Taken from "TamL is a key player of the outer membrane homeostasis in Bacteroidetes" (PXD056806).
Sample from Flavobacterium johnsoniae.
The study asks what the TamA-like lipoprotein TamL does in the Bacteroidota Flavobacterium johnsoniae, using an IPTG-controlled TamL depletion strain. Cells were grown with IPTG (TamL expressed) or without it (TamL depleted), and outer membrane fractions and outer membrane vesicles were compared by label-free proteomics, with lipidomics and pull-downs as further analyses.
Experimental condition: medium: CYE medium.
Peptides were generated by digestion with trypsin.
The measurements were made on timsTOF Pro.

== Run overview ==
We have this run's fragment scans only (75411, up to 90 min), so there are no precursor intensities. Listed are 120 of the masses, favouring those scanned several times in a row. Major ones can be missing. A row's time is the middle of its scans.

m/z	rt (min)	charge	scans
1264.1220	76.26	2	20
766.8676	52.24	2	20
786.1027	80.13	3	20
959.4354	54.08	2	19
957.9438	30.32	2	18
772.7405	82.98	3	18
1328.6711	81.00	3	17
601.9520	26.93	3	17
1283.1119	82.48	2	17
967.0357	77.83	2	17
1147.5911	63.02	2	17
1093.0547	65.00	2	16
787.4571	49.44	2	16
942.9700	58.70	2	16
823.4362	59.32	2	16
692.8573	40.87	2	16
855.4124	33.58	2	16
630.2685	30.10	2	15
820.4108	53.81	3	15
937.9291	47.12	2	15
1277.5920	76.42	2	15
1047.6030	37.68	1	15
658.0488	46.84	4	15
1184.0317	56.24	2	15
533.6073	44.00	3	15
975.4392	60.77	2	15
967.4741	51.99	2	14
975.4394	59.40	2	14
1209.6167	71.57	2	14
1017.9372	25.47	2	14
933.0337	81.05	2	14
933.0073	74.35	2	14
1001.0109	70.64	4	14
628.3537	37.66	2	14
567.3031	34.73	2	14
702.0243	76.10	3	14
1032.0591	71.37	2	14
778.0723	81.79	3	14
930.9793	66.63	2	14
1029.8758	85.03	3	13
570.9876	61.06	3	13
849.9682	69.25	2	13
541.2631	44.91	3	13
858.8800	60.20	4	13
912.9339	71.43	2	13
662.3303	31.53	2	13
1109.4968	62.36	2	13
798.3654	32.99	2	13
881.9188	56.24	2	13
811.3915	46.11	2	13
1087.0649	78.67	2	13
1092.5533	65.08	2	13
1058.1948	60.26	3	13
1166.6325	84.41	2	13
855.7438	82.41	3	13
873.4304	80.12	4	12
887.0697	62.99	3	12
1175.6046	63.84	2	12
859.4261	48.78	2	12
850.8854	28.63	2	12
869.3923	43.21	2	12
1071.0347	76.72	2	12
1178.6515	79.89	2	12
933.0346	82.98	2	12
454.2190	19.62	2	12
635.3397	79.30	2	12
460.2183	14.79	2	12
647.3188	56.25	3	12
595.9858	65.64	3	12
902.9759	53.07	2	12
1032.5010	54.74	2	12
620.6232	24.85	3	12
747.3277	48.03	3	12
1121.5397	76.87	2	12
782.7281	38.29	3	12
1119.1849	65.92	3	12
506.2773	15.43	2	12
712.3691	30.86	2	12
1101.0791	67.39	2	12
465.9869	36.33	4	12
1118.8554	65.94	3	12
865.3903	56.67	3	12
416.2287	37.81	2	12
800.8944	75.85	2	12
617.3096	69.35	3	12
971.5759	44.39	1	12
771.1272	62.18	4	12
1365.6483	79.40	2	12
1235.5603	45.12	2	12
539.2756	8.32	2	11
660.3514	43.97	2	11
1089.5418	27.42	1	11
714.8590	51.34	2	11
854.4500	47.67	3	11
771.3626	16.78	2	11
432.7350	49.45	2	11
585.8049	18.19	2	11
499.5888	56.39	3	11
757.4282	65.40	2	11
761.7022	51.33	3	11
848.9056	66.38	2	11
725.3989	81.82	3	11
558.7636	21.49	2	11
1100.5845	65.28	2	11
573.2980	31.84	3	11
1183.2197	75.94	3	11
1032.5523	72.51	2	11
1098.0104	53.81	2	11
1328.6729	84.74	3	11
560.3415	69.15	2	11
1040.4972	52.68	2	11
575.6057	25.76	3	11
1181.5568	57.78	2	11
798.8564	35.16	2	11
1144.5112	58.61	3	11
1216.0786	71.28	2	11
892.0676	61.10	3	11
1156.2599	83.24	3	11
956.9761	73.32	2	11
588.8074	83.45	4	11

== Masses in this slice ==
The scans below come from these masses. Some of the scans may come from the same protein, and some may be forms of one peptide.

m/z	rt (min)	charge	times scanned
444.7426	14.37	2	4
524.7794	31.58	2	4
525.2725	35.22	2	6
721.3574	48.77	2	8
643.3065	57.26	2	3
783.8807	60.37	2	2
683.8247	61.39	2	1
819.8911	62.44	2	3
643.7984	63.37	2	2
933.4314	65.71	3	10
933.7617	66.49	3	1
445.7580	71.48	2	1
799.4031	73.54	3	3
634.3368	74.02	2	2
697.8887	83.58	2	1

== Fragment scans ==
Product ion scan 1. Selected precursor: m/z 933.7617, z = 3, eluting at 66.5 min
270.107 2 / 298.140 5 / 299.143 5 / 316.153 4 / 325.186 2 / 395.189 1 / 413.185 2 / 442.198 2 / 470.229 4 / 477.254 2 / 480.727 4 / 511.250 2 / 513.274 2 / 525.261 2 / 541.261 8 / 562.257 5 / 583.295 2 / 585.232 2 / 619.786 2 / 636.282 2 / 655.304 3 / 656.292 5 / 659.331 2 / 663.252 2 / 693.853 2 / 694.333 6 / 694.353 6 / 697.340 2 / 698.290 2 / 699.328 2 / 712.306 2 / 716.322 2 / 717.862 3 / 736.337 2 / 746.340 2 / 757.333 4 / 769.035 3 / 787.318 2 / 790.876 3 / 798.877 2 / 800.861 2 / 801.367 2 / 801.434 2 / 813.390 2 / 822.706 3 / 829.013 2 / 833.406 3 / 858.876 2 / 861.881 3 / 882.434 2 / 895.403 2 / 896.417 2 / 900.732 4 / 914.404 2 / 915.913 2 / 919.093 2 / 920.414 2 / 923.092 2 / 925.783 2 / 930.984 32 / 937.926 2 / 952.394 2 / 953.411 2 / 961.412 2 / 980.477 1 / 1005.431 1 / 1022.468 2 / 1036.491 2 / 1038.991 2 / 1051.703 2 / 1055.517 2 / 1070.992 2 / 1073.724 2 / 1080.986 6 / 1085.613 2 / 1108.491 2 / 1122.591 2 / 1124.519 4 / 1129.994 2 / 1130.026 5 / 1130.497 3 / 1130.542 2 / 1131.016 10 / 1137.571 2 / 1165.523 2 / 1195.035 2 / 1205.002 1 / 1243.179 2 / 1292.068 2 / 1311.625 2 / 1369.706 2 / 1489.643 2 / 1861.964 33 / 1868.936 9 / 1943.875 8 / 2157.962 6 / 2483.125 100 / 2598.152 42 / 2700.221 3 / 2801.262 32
Assignments: 299.14 -> y5^2, 694.33 -> y6 +P, 480.73 -> y8^2 +EH, 562.26 -> y9^2 +Y, 655.30 -> y11^2 +SV, 800.86 -> y14^2 +GFS, 1943.88 -> y17 +N(+0.98)LD, 2157.96 -> y19 +DV, 1129.99 -> y20^2 +T, 1165.52 -> y21^2 +A, 2700.22 -> y25, 900.73 -> y25^3, 316.15 -> b3 +VTD, 470.23 -> b5 +PG, 541.26 -> b6 +A, 757.33 -> b8 +TD, 813.39 -> y7-18, 1070.99 -> y19-17^2, 298.14 -> b3-18, 395.19 -> b4-18, 953.41 -> b10-18, 801.37 -> y14^2 isotope, 1130.50 -> y20^2 isotope
Candidate peptides:
1) VTDPGATDVN(+0.98)LDGFSSVYEHPEYSAK - 0.60
2) anything else - 0.40
Protein: TonB-dependent receptor, plug (Fjoh_1490, A5FJU2), if the peptide is right

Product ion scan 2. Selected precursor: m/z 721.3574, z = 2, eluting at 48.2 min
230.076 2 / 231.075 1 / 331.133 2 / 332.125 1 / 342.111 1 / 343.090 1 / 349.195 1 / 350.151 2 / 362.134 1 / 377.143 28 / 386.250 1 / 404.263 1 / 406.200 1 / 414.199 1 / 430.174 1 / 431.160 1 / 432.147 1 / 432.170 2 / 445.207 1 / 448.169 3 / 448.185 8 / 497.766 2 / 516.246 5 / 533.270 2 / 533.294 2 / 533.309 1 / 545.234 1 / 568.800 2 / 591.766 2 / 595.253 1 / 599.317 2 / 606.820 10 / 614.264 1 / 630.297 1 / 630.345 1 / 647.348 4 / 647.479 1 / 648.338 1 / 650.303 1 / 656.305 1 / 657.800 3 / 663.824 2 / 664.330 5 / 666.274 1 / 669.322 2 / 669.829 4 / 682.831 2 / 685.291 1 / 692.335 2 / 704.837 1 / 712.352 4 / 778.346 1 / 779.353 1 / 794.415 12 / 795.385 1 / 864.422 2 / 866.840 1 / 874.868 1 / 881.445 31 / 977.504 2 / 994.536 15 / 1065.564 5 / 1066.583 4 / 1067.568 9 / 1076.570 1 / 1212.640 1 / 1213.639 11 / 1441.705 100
Assignments: 404.26 -> y3 +TKR, 533.31 -> y4 +E, 647.35 -> y5 +N, 794.42 -> y6 +F, 881.45 -> y7 +S, 994.54 -> y8 +L, 497.77 -> y8^2, 1065.56 -> y9 +A, 533.29 -> y9^2, 1212.64 -> y10 +F, 606.82 -> y10^2, 664.33 -> y11^2 +D, 230.08 -> b2 +ND, 377.14 -> b3 +F, 448.19 -> b4 +A, 386.25 -> y3-18, 864.42 -> y7-17, 977.50 -> y8-17, 430.17 -> b4-18, 431.16 -> b4-17, 630.30 -> b6-18, 778.35 -> b7-17, 712.35 -> precursor-18^2, 1441.71 -> precursor
Candidate peptides:
1) NDFALSFNETKR - 0.99
Protein: TonB-dependent receptor, plug (Fjoh_1490, A5FJU2)

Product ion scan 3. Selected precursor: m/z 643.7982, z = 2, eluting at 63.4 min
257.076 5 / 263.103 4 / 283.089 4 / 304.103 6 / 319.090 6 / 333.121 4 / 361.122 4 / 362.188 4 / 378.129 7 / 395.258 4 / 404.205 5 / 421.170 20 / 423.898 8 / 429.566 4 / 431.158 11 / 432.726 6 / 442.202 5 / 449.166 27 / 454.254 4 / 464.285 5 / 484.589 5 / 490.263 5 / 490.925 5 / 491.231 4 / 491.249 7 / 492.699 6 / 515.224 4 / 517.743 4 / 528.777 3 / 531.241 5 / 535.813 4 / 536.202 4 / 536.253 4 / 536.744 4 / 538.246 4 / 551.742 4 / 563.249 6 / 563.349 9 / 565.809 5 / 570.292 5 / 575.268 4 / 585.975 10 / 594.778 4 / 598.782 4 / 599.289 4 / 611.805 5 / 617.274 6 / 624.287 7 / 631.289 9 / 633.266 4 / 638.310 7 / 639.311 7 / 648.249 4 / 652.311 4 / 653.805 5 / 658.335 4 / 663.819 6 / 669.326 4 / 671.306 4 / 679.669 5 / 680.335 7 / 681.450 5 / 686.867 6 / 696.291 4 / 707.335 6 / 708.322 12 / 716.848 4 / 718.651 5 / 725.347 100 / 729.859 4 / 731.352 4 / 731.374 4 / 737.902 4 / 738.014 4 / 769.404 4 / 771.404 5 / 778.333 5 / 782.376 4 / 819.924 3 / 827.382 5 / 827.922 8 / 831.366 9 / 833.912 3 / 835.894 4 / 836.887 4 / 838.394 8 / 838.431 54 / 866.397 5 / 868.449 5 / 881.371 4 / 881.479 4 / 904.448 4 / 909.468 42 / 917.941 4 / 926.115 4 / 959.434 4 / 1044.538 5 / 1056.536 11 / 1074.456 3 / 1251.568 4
Assignments: 491.25 -> y4, 638.31 -> y5 +F, 725.35 -> y6 +S, 838.43 -> y7 +L, 909.47 -> y8 +A, 1056.54 -> y9 +F, 528.78 -> y9^2, 378.13 -> b3 +N(+0.98)DF, 449.17 -> b4 +A, 707.34 -> y6-18, 708.32 -> y6-17, 431.16 -> b4-18, 778.33 -> b7-18, 421.17 -> a4, 263.10 -> DF internal
Candidate peptides:
1) N(+0.98)DFALSFNETK - 0.98
Protein: TonB-dependent receptor, plug (Fjoh_1490, A5FJU2)

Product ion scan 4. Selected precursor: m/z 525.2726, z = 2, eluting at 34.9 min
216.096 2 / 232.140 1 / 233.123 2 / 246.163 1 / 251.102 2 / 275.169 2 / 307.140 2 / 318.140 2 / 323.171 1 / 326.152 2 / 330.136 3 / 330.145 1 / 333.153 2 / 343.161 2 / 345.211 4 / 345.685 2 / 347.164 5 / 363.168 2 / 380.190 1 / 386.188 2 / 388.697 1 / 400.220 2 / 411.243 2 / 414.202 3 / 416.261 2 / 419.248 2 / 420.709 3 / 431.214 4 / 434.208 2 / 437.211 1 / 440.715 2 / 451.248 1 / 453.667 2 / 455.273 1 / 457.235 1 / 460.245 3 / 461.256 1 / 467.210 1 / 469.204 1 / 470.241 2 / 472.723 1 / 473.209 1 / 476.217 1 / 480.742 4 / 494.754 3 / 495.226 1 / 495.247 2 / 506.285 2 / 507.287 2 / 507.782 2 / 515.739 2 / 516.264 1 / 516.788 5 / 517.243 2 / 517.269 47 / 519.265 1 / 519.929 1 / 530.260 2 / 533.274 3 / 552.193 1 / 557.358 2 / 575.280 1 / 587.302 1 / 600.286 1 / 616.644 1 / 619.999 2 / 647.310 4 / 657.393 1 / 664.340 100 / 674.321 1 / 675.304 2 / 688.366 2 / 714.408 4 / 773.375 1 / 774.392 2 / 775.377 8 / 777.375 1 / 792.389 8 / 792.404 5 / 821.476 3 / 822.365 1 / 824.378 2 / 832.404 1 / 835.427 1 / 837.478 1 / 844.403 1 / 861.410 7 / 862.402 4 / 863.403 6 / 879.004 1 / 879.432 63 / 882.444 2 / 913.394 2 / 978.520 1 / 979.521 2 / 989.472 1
Assignments: 232.14 -> y2 +GR, 347.16 -> y3 +N(+0.98), 460.25 -> y4 +L, 517.27 -> y5 +G, 664.34 -> y6 +F, 792.40 -> y7 +Q, 879.43 -> y8 +S, 978.52 -> y9 +V, 533.27 -> b5, 330.15 -> y3-17, 647.31 -> y6-17, 775.38 -> y7-17, 861.41 -> y8-18, 862.40 -> y8-17, 431.21 -> y8-18^2, 480.74 -> y9-18^2, 516.26 -> precursor-18^2, 216.10 -> SQ internal, 333.15 -> QFG internal, 343.16 -> GLN(+0.98)G internal, 363.17 -> SQF internal
Candidate peptides:
1) AVSQFGLN(+0.98)GR - 0.90
Protein: TonB-dependent receptor, plug (Fjoh_1490, A5FJU2)

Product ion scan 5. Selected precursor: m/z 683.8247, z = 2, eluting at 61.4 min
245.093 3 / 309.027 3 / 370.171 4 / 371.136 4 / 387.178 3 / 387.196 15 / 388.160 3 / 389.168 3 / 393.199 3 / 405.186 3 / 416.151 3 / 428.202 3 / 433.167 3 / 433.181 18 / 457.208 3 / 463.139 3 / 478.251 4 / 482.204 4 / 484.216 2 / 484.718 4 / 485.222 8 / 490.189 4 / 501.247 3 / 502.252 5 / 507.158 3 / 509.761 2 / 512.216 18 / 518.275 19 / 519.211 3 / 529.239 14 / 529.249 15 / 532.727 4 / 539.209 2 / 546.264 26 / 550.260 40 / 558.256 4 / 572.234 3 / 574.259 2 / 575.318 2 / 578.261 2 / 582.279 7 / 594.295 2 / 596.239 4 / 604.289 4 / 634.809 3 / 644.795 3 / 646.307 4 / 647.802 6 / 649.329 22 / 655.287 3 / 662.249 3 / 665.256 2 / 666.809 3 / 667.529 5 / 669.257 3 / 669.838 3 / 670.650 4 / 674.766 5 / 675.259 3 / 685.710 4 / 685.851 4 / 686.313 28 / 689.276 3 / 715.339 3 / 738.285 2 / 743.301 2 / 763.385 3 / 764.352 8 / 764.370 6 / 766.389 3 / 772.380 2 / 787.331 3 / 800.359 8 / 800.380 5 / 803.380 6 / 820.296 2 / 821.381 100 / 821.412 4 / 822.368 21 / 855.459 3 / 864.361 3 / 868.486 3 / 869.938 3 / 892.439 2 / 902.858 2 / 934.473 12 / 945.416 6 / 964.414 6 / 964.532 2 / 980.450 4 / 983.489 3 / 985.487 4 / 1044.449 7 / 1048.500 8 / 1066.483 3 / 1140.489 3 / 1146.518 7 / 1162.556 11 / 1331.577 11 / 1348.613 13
Assignments: 387.20 -> y3 +PDR, 550.26 -> y4 +Y, 649.33 -> y5 +V, 764.35 -> y6 +D, 821.38 -> y7 +G, 934.47 -> y8 +I, 1048.50 -> y9 +N, 1162.56 -> y10 +N, 433.18 -> b4, 546.26 -> b5 +I, 980.45 -> b9, 370.17 -> y3-17, 803.38 -> y7-18, 646.31 -> y11-18^2, 416.15 -> b4-17, 529.24 -> b5-17, 800.36 -> b8-17, 405.19 -> a4, 518.28 -> a5
Candidate peptides:
1) GFNNIGDVYPDR - 0.99
Protein: TonB-dependent receptor, plug (Fjoh_1490, A5FJU2)

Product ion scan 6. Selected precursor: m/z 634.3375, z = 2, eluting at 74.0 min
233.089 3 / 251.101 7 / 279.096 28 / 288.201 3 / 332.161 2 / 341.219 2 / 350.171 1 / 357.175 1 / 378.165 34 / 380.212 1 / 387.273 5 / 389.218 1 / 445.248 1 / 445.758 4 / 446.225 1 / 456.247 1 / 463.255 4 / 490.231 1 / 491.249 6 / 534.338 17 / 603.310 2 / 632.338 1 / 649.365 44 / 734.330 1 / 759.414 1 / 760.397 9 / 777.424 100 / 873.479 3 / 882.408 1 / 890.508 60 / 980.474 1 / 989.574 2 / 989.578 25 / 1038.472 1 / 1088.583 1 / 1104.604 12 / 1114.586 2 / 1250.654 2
Assignments: 288.20 -> y2 +IR, 387.27 -> y3 +V, 534.34 -> y4 +F, 649.37 -> y5 +D, 777.42 -> y6 +Q, 389.22 -> y6^2, 890.51 -> y7 +I, 445.76 -> y7^2, 989.58 -> y8 +V, 1104.60 -> y9 +D, 279.10 -> b2 +YD, 378.17 -> b3 +V, 491.25 -> b4 +I, 734.33 -> b6 +QD, 980.47 -> b8 +FV, 632.34 -> y5-17, 759.41 -> y6-18, 760.40 -> y6-17, 380.21 -> y6-18^2, 873.48 -> y7-17, 251.10 -> a2, 350.17 -> a3, 463.26 -> a4, 341.22 -> VIQ internal, 357.18 -> IQD internal, 456.25 -> DVIQ internal, 490.23 -> QDFV internal
Candidate peptides:
1) YDVIQDFVIR - 0.99
Protein: TonB-dependent receptor, plug (Fjoh_1490, A5FJU2)

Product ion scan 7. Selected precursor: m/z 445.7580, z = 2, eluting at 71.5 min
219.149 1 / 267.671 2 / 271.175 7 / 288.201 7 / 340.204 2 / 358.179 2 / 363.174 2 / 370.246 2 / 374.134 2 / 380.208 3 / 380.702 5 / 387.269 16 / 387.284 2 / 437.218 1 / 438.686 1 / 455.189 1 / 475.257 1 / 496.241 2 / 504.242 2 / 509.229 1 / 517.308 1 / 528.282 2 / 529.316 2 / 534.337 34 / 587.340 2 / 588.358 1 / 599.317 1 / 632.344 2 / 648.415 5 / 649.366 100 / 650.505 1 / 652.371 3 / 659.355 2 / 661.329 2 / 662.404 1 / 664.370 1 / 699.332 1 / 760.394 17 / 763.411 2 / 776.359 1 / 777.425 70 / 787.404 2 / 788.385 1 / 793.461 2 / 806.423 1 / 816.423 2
Against scan 6, the neutral mass is about 377.16 Da lighter. Shared peaks include scan 6's y2, y3, y4, y5 and y6.
Assignments: 288.20 -> y2 +IR, 387.27 -> y3 +V, 534.34 -> y4 +F, 267.67 -> y4^2, 649.37 -> y5 +D, 777.43 -> y6 +Q, 504.24 -> b4, 271.18 -> y2-17, 370.25 -> y3-17, 517.31 -> y4-17, 632.34 -> y5-17, 760.39 -> y6-17, 380.21 -> y6-18^2, 380.70 -> y6-17^2
Candidate peptides:
1) IQDFVIR - 0.99
Protein: TonB-dependent receptor, plug (Fjoh_1490, A5FJU2)

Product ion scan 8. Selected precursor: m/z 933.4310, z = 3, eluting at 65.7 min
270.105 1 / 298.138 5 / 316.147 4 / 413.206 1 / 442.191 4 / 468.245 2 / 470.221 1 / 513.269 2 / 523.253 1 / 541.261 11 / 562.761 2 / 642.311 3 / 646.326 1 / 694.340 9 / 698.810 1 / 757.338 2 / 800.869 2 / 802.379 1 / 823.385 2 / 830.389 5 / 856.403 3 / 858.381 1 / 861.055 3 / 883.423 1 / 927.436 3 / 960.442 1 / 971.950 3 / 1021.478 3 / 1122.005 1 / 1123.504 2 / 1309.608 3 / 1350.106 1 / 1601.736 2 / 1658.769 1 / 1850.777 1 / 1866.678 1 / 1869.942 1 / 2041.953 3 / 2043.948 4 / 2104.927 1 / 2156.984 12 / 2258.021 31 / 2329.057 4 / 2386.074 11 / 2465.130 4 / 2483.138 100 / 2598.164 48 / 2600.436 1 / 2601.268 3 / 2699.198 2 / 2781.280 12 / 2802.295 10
Assignments: 468.25 -> y4, 694.34 -> y6 +PE, 960.44 -> y8 +EH, 1123.50 -> y9 +Y, 1309.61 -> y11 +SV, 800.87 -> y14^2 +GFS, 858.38 -> y15^2 +D, 971.95 -> y17^2 +NL, 2041.95 -> y18 +V, 1021.48 -> y18^2, 2156.98 -> y19 +D, 2258.02 -> y20 +T, 2329.06 -> y21 +A, 2386.07 -> y22 +G, 2483.14 -> y23 +P, 2598.16 -> y24 +D, 2699.20 -> y25 +T, 1350.11 -> y25^2, 316.15 -> b3 +VTD, 413.21 -> b4 +P, 470.22 -> b5 +G, 541.26 -> b6 +A, 642.31 -> b7 +T, 757.34 -> b8 +D, 856.40 -> b9 +V, 2104.93 -> b20, 2465.13 -> y23-18, 298.14 -> b3-18, 523.25 -> b6-18, 1658.77 -> b17-17, 513.27 -> a6, 927.44 -> precursor-18^3, 442.19 -> PGATD internal
Candidate peptides:
1) VTDPGATDVNLDGFSSVYEHPEYSAK - 0.98
Protein: TonB-dependent receptor, plug (Fjoh_1490, A5FJU2)

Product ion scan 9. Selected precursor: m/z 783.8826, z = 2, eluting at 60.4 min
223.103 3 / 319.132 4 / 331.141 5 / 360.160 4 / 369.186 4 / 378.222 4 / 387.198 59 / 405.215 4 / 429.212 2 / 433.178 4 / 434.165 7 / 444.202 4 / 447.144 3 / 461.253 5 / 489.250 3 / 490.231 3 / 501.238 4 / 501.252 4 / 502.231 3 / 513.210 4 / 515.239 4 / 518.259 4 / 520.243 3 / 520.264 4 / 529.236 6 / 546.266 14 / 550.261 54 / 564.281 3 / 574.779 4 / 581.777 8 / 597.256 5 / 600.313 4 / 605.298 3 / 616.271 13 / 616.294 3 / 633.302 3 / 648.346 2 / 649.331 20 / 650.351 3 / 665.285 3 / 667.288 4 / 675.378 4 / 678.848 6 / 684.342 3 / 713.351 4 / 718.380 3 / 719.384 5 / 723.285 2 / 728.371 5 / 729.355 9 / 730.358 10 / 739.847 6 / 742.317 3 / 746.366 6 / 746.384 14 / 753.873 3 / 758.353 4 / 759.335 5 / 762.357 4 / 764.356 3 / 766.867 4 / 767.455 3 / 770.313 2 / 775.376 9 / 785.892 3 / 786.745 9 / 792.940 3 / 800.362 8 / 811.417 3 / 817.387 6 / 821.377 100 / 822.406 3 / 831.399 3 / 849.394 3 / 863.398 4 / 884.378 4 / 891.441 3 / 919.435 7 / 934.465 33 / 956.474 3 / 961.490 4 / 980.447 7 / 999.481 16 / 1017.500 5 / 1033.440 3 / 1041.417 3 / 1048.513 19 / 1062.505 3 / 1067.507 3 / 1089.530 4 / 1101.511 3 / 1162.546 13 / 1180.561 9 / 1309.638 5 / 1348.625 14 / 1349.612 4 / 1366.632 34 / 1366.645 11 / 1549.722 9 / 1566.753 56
Compared with scan 5, this peptide measures about 200.12 Da heavier. Recurring here: that scan's y3, y4, y5, y6, y7, y8, y9 and y10. Shifted by that mass: that scan's b4 to 633.30 (b6 here), b5 to 746.38 (b7 here), b9 to 1180.56 (b11 here).
Assignments: 387.20 -> y3 +PDR, 550.26 -> y4 +Y, 649.33 -> y5 +V, 764.36 -> y6 +D, 821.38 -> y7 +G, 934.47 -> y8 +I, 1048.51 -> y9 +N, 1162.55 -> y10 +N, 581.78 -> y10^2, 1309.64 -> y11 +F, 1366.65 -> y12 +G, 405.22 -> b4, 633.30 -> b6 +NN, 746.38 -> b7 +I, 1017.50 -> b10 +GDV, 1180.56 -> b11 +Y, 369.19 -> y3-18, 1348.63 -> y12-18, 1349.61 -> y12-17, 501.25 -> b5-18, 502.23 -> b5-17, 616.27 -> b6-17, 728.37 -> b7-18, 729.36 -> b7-17, 999.48 -> b10-18, 775.38 -> precursor-17^2, 1566.75 -> precursor, 489.25 -> FNNI internal
Candidate peptides:
1) TVGFNNIGDVYPDR - 0.99
Protein: TonB-dependent receptor, plug (Fjoh_1490, A5FJU2)

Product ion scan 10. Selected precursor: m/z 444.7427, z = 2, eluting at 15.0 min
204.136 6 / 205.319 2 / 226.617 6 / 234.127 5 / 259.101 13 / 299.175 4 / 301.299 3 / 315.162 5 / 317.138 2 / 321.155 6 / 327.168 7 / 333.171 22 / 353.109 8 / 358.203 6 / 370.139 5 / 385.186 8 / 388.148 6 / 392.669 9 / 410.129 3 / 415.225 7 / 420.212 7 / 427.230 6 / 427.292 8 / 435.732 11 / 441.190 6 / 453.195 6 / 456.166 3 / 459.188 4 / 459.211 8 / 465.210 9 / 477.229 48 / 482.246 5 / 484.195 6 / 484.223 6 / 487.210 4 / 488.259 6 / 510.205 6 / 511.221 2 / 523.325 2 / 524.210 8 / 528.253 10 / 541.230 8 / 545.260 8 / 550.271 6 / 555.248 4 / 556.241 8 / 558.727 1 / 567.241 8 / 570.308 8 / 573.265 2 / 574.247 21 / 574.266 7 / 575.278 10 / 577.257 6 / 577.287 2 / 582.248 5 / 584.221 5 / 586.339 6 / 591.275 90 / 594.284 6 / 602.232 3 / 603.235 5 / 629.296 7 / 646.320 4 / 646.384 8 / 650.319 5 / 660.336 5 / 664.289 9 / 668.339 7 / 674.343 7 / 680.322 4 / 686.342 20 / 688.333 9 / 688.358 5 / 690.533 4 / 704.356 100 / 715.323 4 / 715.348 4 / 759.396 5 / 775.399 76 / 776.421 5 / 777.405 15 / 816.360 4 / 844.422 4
Assignments: 204.14 -> y2 +GK, 333.17 -> y3 +E, 420.21 -> y4 +S, 477.23 -> y5 +G, 591.28 -> y6 +N, 704.36 -> y7 +L, 775.40 -> y8 +A, 315.16 -> y3-18, 459.21 -> y5-18, 573.27 -> y6-18, 574.25 -> y6-17, 686.34 -> y7-18, 435.73 -> precursor-18^2, 299.18 -> ALN internal, 388.15 -> NGSE internal
Candidate peptides:
1) LALNGSEGK - 0.99
Protein: Tetratricopeptide TPR_2 repeat protein (Fjoh_0213, A5FNH4)

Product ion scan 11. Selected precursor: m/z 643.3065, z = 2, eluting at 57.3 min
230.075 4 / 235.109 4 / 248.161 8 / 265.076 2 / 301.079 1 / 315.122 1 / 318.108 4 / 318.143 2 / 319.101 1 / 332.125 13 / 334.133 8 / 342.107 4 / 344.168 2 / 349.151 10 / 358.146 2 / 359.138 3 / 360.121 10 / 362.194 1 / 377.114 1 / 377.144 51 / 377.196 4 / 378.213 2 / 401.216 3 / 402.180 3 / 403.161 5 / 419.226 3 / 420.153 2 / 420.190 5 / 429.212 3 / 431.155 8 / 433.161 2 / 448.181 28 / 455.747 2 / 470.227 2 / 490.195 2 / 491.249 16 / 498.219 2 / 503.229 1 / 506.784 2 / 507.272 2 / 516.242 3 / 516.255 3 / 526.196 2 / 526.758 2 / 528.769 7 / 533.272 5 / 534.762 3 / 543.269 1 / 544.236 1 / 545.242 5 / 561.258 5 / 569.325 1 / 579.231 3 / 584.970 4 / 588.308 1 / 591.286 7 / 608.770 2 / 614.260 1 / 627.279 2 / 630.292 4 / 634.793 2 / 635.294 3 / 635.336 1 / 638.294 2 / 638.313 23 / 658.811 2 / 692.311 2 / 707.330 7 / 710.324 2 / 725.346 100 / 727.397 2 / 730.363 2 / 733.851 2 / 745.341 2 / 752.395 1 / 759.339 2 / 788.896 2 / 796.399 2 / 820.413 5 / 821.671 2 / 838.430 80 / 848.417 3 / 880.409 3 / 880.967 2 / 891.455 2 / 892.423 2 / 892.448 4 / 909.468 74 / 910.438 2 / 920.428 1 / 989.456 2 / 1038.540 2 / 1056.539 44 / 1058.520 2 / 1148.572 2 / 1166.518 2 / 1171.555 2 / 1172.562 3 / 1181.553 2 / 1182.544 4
Compared with scan 3, this peptide measures about 0.98 Da lighter. The peaks in common include scan 3's y4, y5, y6, y7, y8, y9 and y9^2. Shifted by that mass: scan 3's b3 to 377.14, b4 to 448.18.
Assignments: 248.16 -> y2 +TK, 377.20 -> y3 +E, 491.25 -> y4 +N, 638.31 -> y5 +F, 725.35 -> y6 +S, 838.43 -> y7 +L, 909.47 -> y8 +A, 1056.54 -> y9 +F, 528.77 -> y9^2, 1171.56 -> y10 +D, 230.08 -> b2 +ND, 377.14 -> b3 +F, 448.18 -> b4 +A, 561.26 -> b5 +L, 707.33 -> y6-18, 820.41 -> y7-18, 891.46 -> y8-18, 892.45 -> y8-17, 1038.54 -> y9-18, 359.14 -> b3-18, 360.12 -> b3-17, 431.16 -> b4-17, 544.24 -> b5-17, 630.29 -> b6-18, 349.15 -> a3, 420.19 -> a4, 533.27 -> a5, 634.79 -> precursor-17^2, 235.11 -> SF internal, 419.23 -> FALS internal
Candidate peptides:
1) NDFALSFNETK - 0.99
Protein: TonB-dependent receptor, plug (Fjoh_1490, A5FJU2)

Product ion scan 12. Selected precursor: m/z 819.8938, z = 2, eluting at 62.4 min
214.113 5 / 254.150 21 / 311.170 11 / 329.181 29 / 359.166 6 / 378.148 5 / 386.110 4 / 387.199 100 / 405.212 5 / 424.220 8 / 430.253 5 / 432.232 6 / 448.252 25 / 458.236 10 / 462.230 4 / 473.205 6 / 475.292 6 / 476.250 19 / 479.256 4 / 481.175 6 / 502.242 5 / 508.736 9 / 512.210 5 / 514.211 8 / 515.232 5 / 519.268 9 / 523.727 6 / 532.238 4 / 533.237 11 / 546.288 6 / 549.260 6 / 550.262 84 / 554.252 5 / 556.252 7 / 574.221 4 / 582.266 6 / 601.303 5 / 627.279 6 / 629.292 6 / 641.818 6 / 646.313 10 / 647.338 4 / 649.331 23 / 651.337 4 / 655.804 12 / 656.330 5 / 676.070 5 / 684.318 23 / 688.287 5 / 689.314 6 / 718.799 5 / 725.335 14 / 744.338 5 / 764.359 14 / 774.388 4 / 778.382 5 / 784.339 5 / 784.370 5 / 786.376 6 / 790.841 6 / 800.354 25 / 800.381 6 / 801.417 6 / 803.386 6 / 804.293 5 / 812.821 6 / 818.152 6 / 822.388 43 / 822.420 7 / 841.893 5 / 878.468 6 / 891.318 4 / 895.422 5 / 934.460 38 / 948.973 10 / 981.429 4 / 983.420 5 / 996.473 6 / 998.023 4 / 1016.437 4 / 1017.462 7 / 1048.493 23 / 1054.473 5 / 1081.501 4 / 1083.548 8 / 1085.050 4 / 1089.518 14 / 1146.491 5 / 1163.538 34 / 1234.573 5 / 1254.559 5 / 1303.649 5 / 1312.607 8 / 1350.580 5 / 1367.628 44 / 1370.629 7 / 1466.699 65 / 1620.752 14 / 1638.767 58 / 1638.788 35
Compared with scan 9, this peptide measures about 72.02 Da heavier. Shared peaks include that scan's y3, y4, y5, y6, y8 and y9. Moved by the same mass: scan 9's b10 to 1089.52 (b11 here).
Assignments: 387.20 -> y3 +PDR, 550.26 -> y4 +Y, 649.33 -> y5 +V, 764.36 -> y6 +D, 934.46 -> y8 +IG, 1048.49 -> y9 +N, 1163.54 -> y10 +N(+0.98), 582.27 -> y10^2, 655.80 -> y11^2 +F, 1367.63 -> y12 +G, 684.32 -> y12^2, 1466.70 -> y13 +V, 784.37 -> y14^2 +T, 329.18 -> b4, 476.25 -> b5 +F, 1089.52 -> b11, 533.24 -> y4-17, 1146.49 -> y10-17, 1350.58 -> y12-17, 725.34 -> y13-17^2, 254.15 -> b3-18, 311.17 -> b4-18, 458.24 -> b5-18, 688.29 -> b7-17, 800.38 -> b8-18, 1234.57 -> b12-18, 448.25 -> a5, 1638.77 -> precursor, 405.21 -> TVGF internal
Candidate peptides:
1) ATVGFN(+0.98)NIGDVYPDR - 0.90
2) ATVGFNN(+0.98)IGDVYPDR - 0.05
Protein: TonB-dependent receptor, plug (Fjoh_1490, A5FJU2)

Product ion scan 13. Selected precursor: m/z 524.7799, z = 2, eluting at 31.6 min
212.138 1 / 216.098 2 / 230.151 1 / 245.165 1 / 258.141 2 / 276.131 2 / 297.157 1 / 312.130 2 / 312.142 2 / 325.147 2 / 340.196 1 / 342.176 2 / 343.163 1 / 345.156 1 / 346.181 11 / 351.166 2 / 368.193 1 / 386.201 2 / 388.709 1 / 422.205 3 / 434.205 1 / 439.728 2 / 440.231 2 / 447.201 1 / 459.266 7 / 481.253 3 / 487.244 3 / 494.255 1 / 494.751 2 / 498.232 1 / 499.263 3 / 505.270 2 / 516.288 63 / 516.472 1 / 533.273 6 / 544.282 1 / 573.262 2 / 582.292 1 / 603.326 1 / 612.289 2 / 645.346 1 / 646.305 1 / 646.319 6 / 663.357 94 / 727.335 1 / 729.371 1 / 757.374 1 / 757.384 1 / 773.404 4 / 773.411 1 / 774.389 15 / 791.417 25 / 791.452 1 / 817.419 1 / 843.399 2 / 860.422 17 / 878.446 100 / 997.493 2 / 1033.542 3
Compared with scan 4, this peptide measures about 0.99 Da lighter. Recurring here: scan 4's b5. Shifted by that mass: that scan's y3 to 346.18, y4 to 459.27, y5 to 516.29, y6 to 663.36, y7 to 791.42.
Assignments: 346.18 -> y3 +NGR, 459.27 -> y4 +L, 516.29 -> y5 +G, 663.36 -> y6 +F, 791.42 -> y7 +Q, 878.45 -> y8 +S, 439.73 -> y8^2, 258.14 -> b3 +AVS, 386.20 -> b4 +Q, 533.27 -> b5 +F, 817.42 -> b8 +GLN, 499.26 -> y5-17, 646.32 -> y6-17, 774.39 -> y7-17, 860.42 -> y8-18, 368.19 -> b4-18, 573.26 -> b6-17, 230.15 -> a3, 216.10 -> SQ internal, 276.13 -> QF internal, 342.18 -> GLNG internal
Candidate peptides:
1) AVSQFGLNGR - 0.99
Protein: TonB-dependent receptor, plug (Fjoh_1490, A5FJU2)

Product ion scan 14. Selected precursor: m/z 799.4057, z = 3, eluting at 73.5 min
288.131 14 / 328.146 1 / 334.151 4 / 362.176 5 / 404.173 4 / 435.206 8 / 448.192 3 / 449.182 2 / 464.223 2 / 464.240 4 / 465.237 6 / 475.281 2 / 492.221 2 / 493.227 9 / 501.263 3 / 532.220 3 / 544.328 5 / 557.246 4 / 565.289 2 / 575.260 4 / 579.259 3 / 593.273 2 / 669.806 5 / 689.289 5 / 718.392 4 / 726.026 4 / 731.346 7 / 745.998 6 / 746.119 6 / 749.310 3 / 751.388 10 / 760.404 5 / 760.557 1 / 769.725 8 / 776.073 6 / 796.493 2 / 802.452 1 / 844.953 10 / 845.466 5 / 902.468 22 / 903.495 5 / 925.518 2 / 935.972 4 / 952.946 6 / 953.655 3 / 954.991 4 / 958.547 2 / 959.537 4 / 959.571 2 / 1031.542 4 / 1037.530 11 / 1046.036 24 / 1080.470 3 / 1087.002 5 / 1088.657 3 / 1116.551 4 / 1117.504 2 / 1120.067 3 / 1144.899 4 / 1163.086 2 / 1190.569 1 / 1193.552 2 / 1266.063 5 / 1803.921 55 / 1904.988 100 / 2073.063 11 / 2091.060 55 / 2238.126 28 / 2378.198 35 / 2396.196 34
Assignments: 475.28 -> y4, 802.45 -> y7 +DLV, 958.55 -> y9 +GV, 844.95 -> y16^2, 1803.92 -> y17 +N(+0.98), 902.47 -> y17^2, 1904.99 -> y18 +T, 2091.06 -> y19 +W, 1046.04 -> y19^2, 2238.13 -> y20 +F, 1163.09 -> y21^2 +S, 492.22 -> b4, 593.27 -> b5 +T, 1080.47 -> b10, 751.39 -> y14-17^2, 2073.06 -> y19-18, 1037.53 -> y19-17^2, 288.13 -> b3-18, 575.26 -> b5-18, 952.95 -> b18-17^2, 1116.55 -> b21-18^2, 2396.20 -> precursor
Candidate peptides:
1) ASFWTN(+0.98)GIDSETKGVDLVISQK - 0.85
2) anything else - 0.15
Protein: TonB-dependent receptor, plug (Fjoh_1490, A5FJU2)

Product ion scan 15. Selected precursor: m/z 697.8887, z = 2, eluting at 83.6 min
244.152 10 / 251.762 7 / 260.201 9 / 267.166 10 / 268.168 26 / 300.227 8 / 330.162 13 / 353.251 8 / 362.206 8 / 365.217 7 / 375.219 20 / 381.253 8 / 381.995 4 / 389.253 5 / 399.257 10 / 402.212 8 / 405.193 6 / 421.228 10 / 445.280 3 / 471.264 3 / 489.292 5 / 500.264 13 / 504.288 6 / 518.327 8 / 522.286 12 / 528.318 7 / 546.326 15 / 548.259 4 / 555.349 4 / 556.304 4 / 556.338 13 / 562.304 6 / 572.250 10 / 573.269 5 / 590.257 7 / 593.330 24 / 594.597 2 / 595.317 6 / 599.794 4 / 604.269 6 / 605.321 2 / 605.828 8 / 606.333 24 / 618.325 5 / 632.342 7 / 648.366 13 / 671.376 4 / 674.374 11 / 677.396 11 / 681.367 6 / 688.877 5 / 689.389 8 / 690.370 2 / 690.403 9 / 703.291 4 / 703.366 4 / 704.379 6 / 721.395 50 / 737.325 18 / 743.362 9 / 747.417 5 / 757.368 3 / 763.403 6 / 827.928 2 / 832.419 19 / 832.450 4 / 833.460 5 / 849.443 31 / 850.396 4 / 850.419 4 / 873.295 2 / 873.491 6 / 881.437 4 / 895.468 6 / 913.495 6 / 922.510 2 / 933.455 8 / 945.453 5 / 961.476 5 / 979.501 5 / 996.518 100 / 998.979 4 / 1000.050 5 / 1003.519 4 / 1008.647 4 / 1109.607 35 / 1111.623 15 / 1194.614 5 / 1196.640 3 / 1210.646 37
Assignments: 260.20 -> y2 +LK, 375.22 -> y3 +D, 522.29 -> y4 +F, 593.33 -> y5 +A, 721.40 -> y6 +Q, 849.44 -> y7 +Q, 996.52 -> y8 +F, 1109.61 -> y9 +L, 1210.65 -> y10 +T, 605.83 -> y10^2, 399.26 -> b4, 546.33 -> b5 +F, 674.37 -> b6 +Q, 873.49 -> b8 +QA, 504.29 -> y4-18, 703.37 -> y6-18, 832.42 -> y7-17, 979.50 -> y8-17, 268.17 -> b3-18, 381.25 -> b4-18, 528.32 -> b5-18, 1003.52 -> b9-17, 688.88 -> precursor-18^2, 362.21 -> TLF internal
Candidate peptides:
1) ALTLFQQAFDLK - 0.99
Protein: TonB-dependent receptor, plug (Fjoh_1490, A5FJU2)

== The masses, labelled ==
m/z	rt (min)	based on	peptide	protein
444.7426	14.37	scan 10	LALNGSEGK	Tetratricopeptide TPR_2 repeat protein (A5FNH4)
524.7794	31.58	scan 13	AVSQFGLNGR	TonB-dependent receptor, plug (A5FJU2)
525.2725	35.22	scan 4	AVSQFGLN(+0.98)GR	TonB-dependent receptor, plug (A5FJU2)
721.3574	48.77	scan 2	NDFALSFNETKR	TonB-dependent receptor, plug (A5FJU2)
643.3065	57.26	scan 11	NDFALSFNETK	TonB-dependent receptor, plug (A5FJU2)
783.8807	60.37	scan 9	TVGFNNIGDVYPDR	TonB-dependent receptor, plug (A5FJU2)
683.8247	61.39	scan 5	GFNNIGDVYPDR	TonB-dependent receptor, plug (A5FJU2)
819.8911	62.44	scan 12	ATVGFN(+0.98)NIGDVYPDR (site uncertain)	TonB-dependent receptor, plug (A5FJU2)
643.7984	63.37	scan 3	N(+0.98)DFALSFNETK	TonB-dependent receptor, plug (A5FJU2)
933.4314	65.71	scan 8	VTDPGATDVNLDGFSSVYEHPEYSAK	TonB-dependent receptor, plug (A5FJU2)
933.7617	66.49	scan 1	VTDPGATDVN(+0.98)LDGFSSVYEHPEYSAK (uncertain)	TonB-dependent receptor, plug (A5FJU2), if the peptide is right
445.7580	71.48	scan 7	IQDFVIR	TonB-dependent receptor, plug (A5FJU2)
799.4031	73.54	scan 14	ASFWTN(+0.98)GIDSETKGVDLVISQK	TonB-dependent receptor, plug (A5FJU2)
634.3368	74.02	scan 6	YDVIQDFVIR	TonB-dependent receptor, plug (A5FJU2)
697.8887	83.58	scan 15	ALTLFQQAFDLK	TonB-dependent receptor, plug (A5FJU2)

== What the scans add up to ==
- Scans 2, 3, 4, 5, 6, 7, 8, 9, 11, 12, 13, 14 and 15: 11 peptides of TonB-dependent receptor, plug (Fjoh_1490, A5FJU2). These scans cover residues 717-728, 733-776, 839-864, 881-895 and 929-938 of its 948 residues. Scan 1 may belong here too.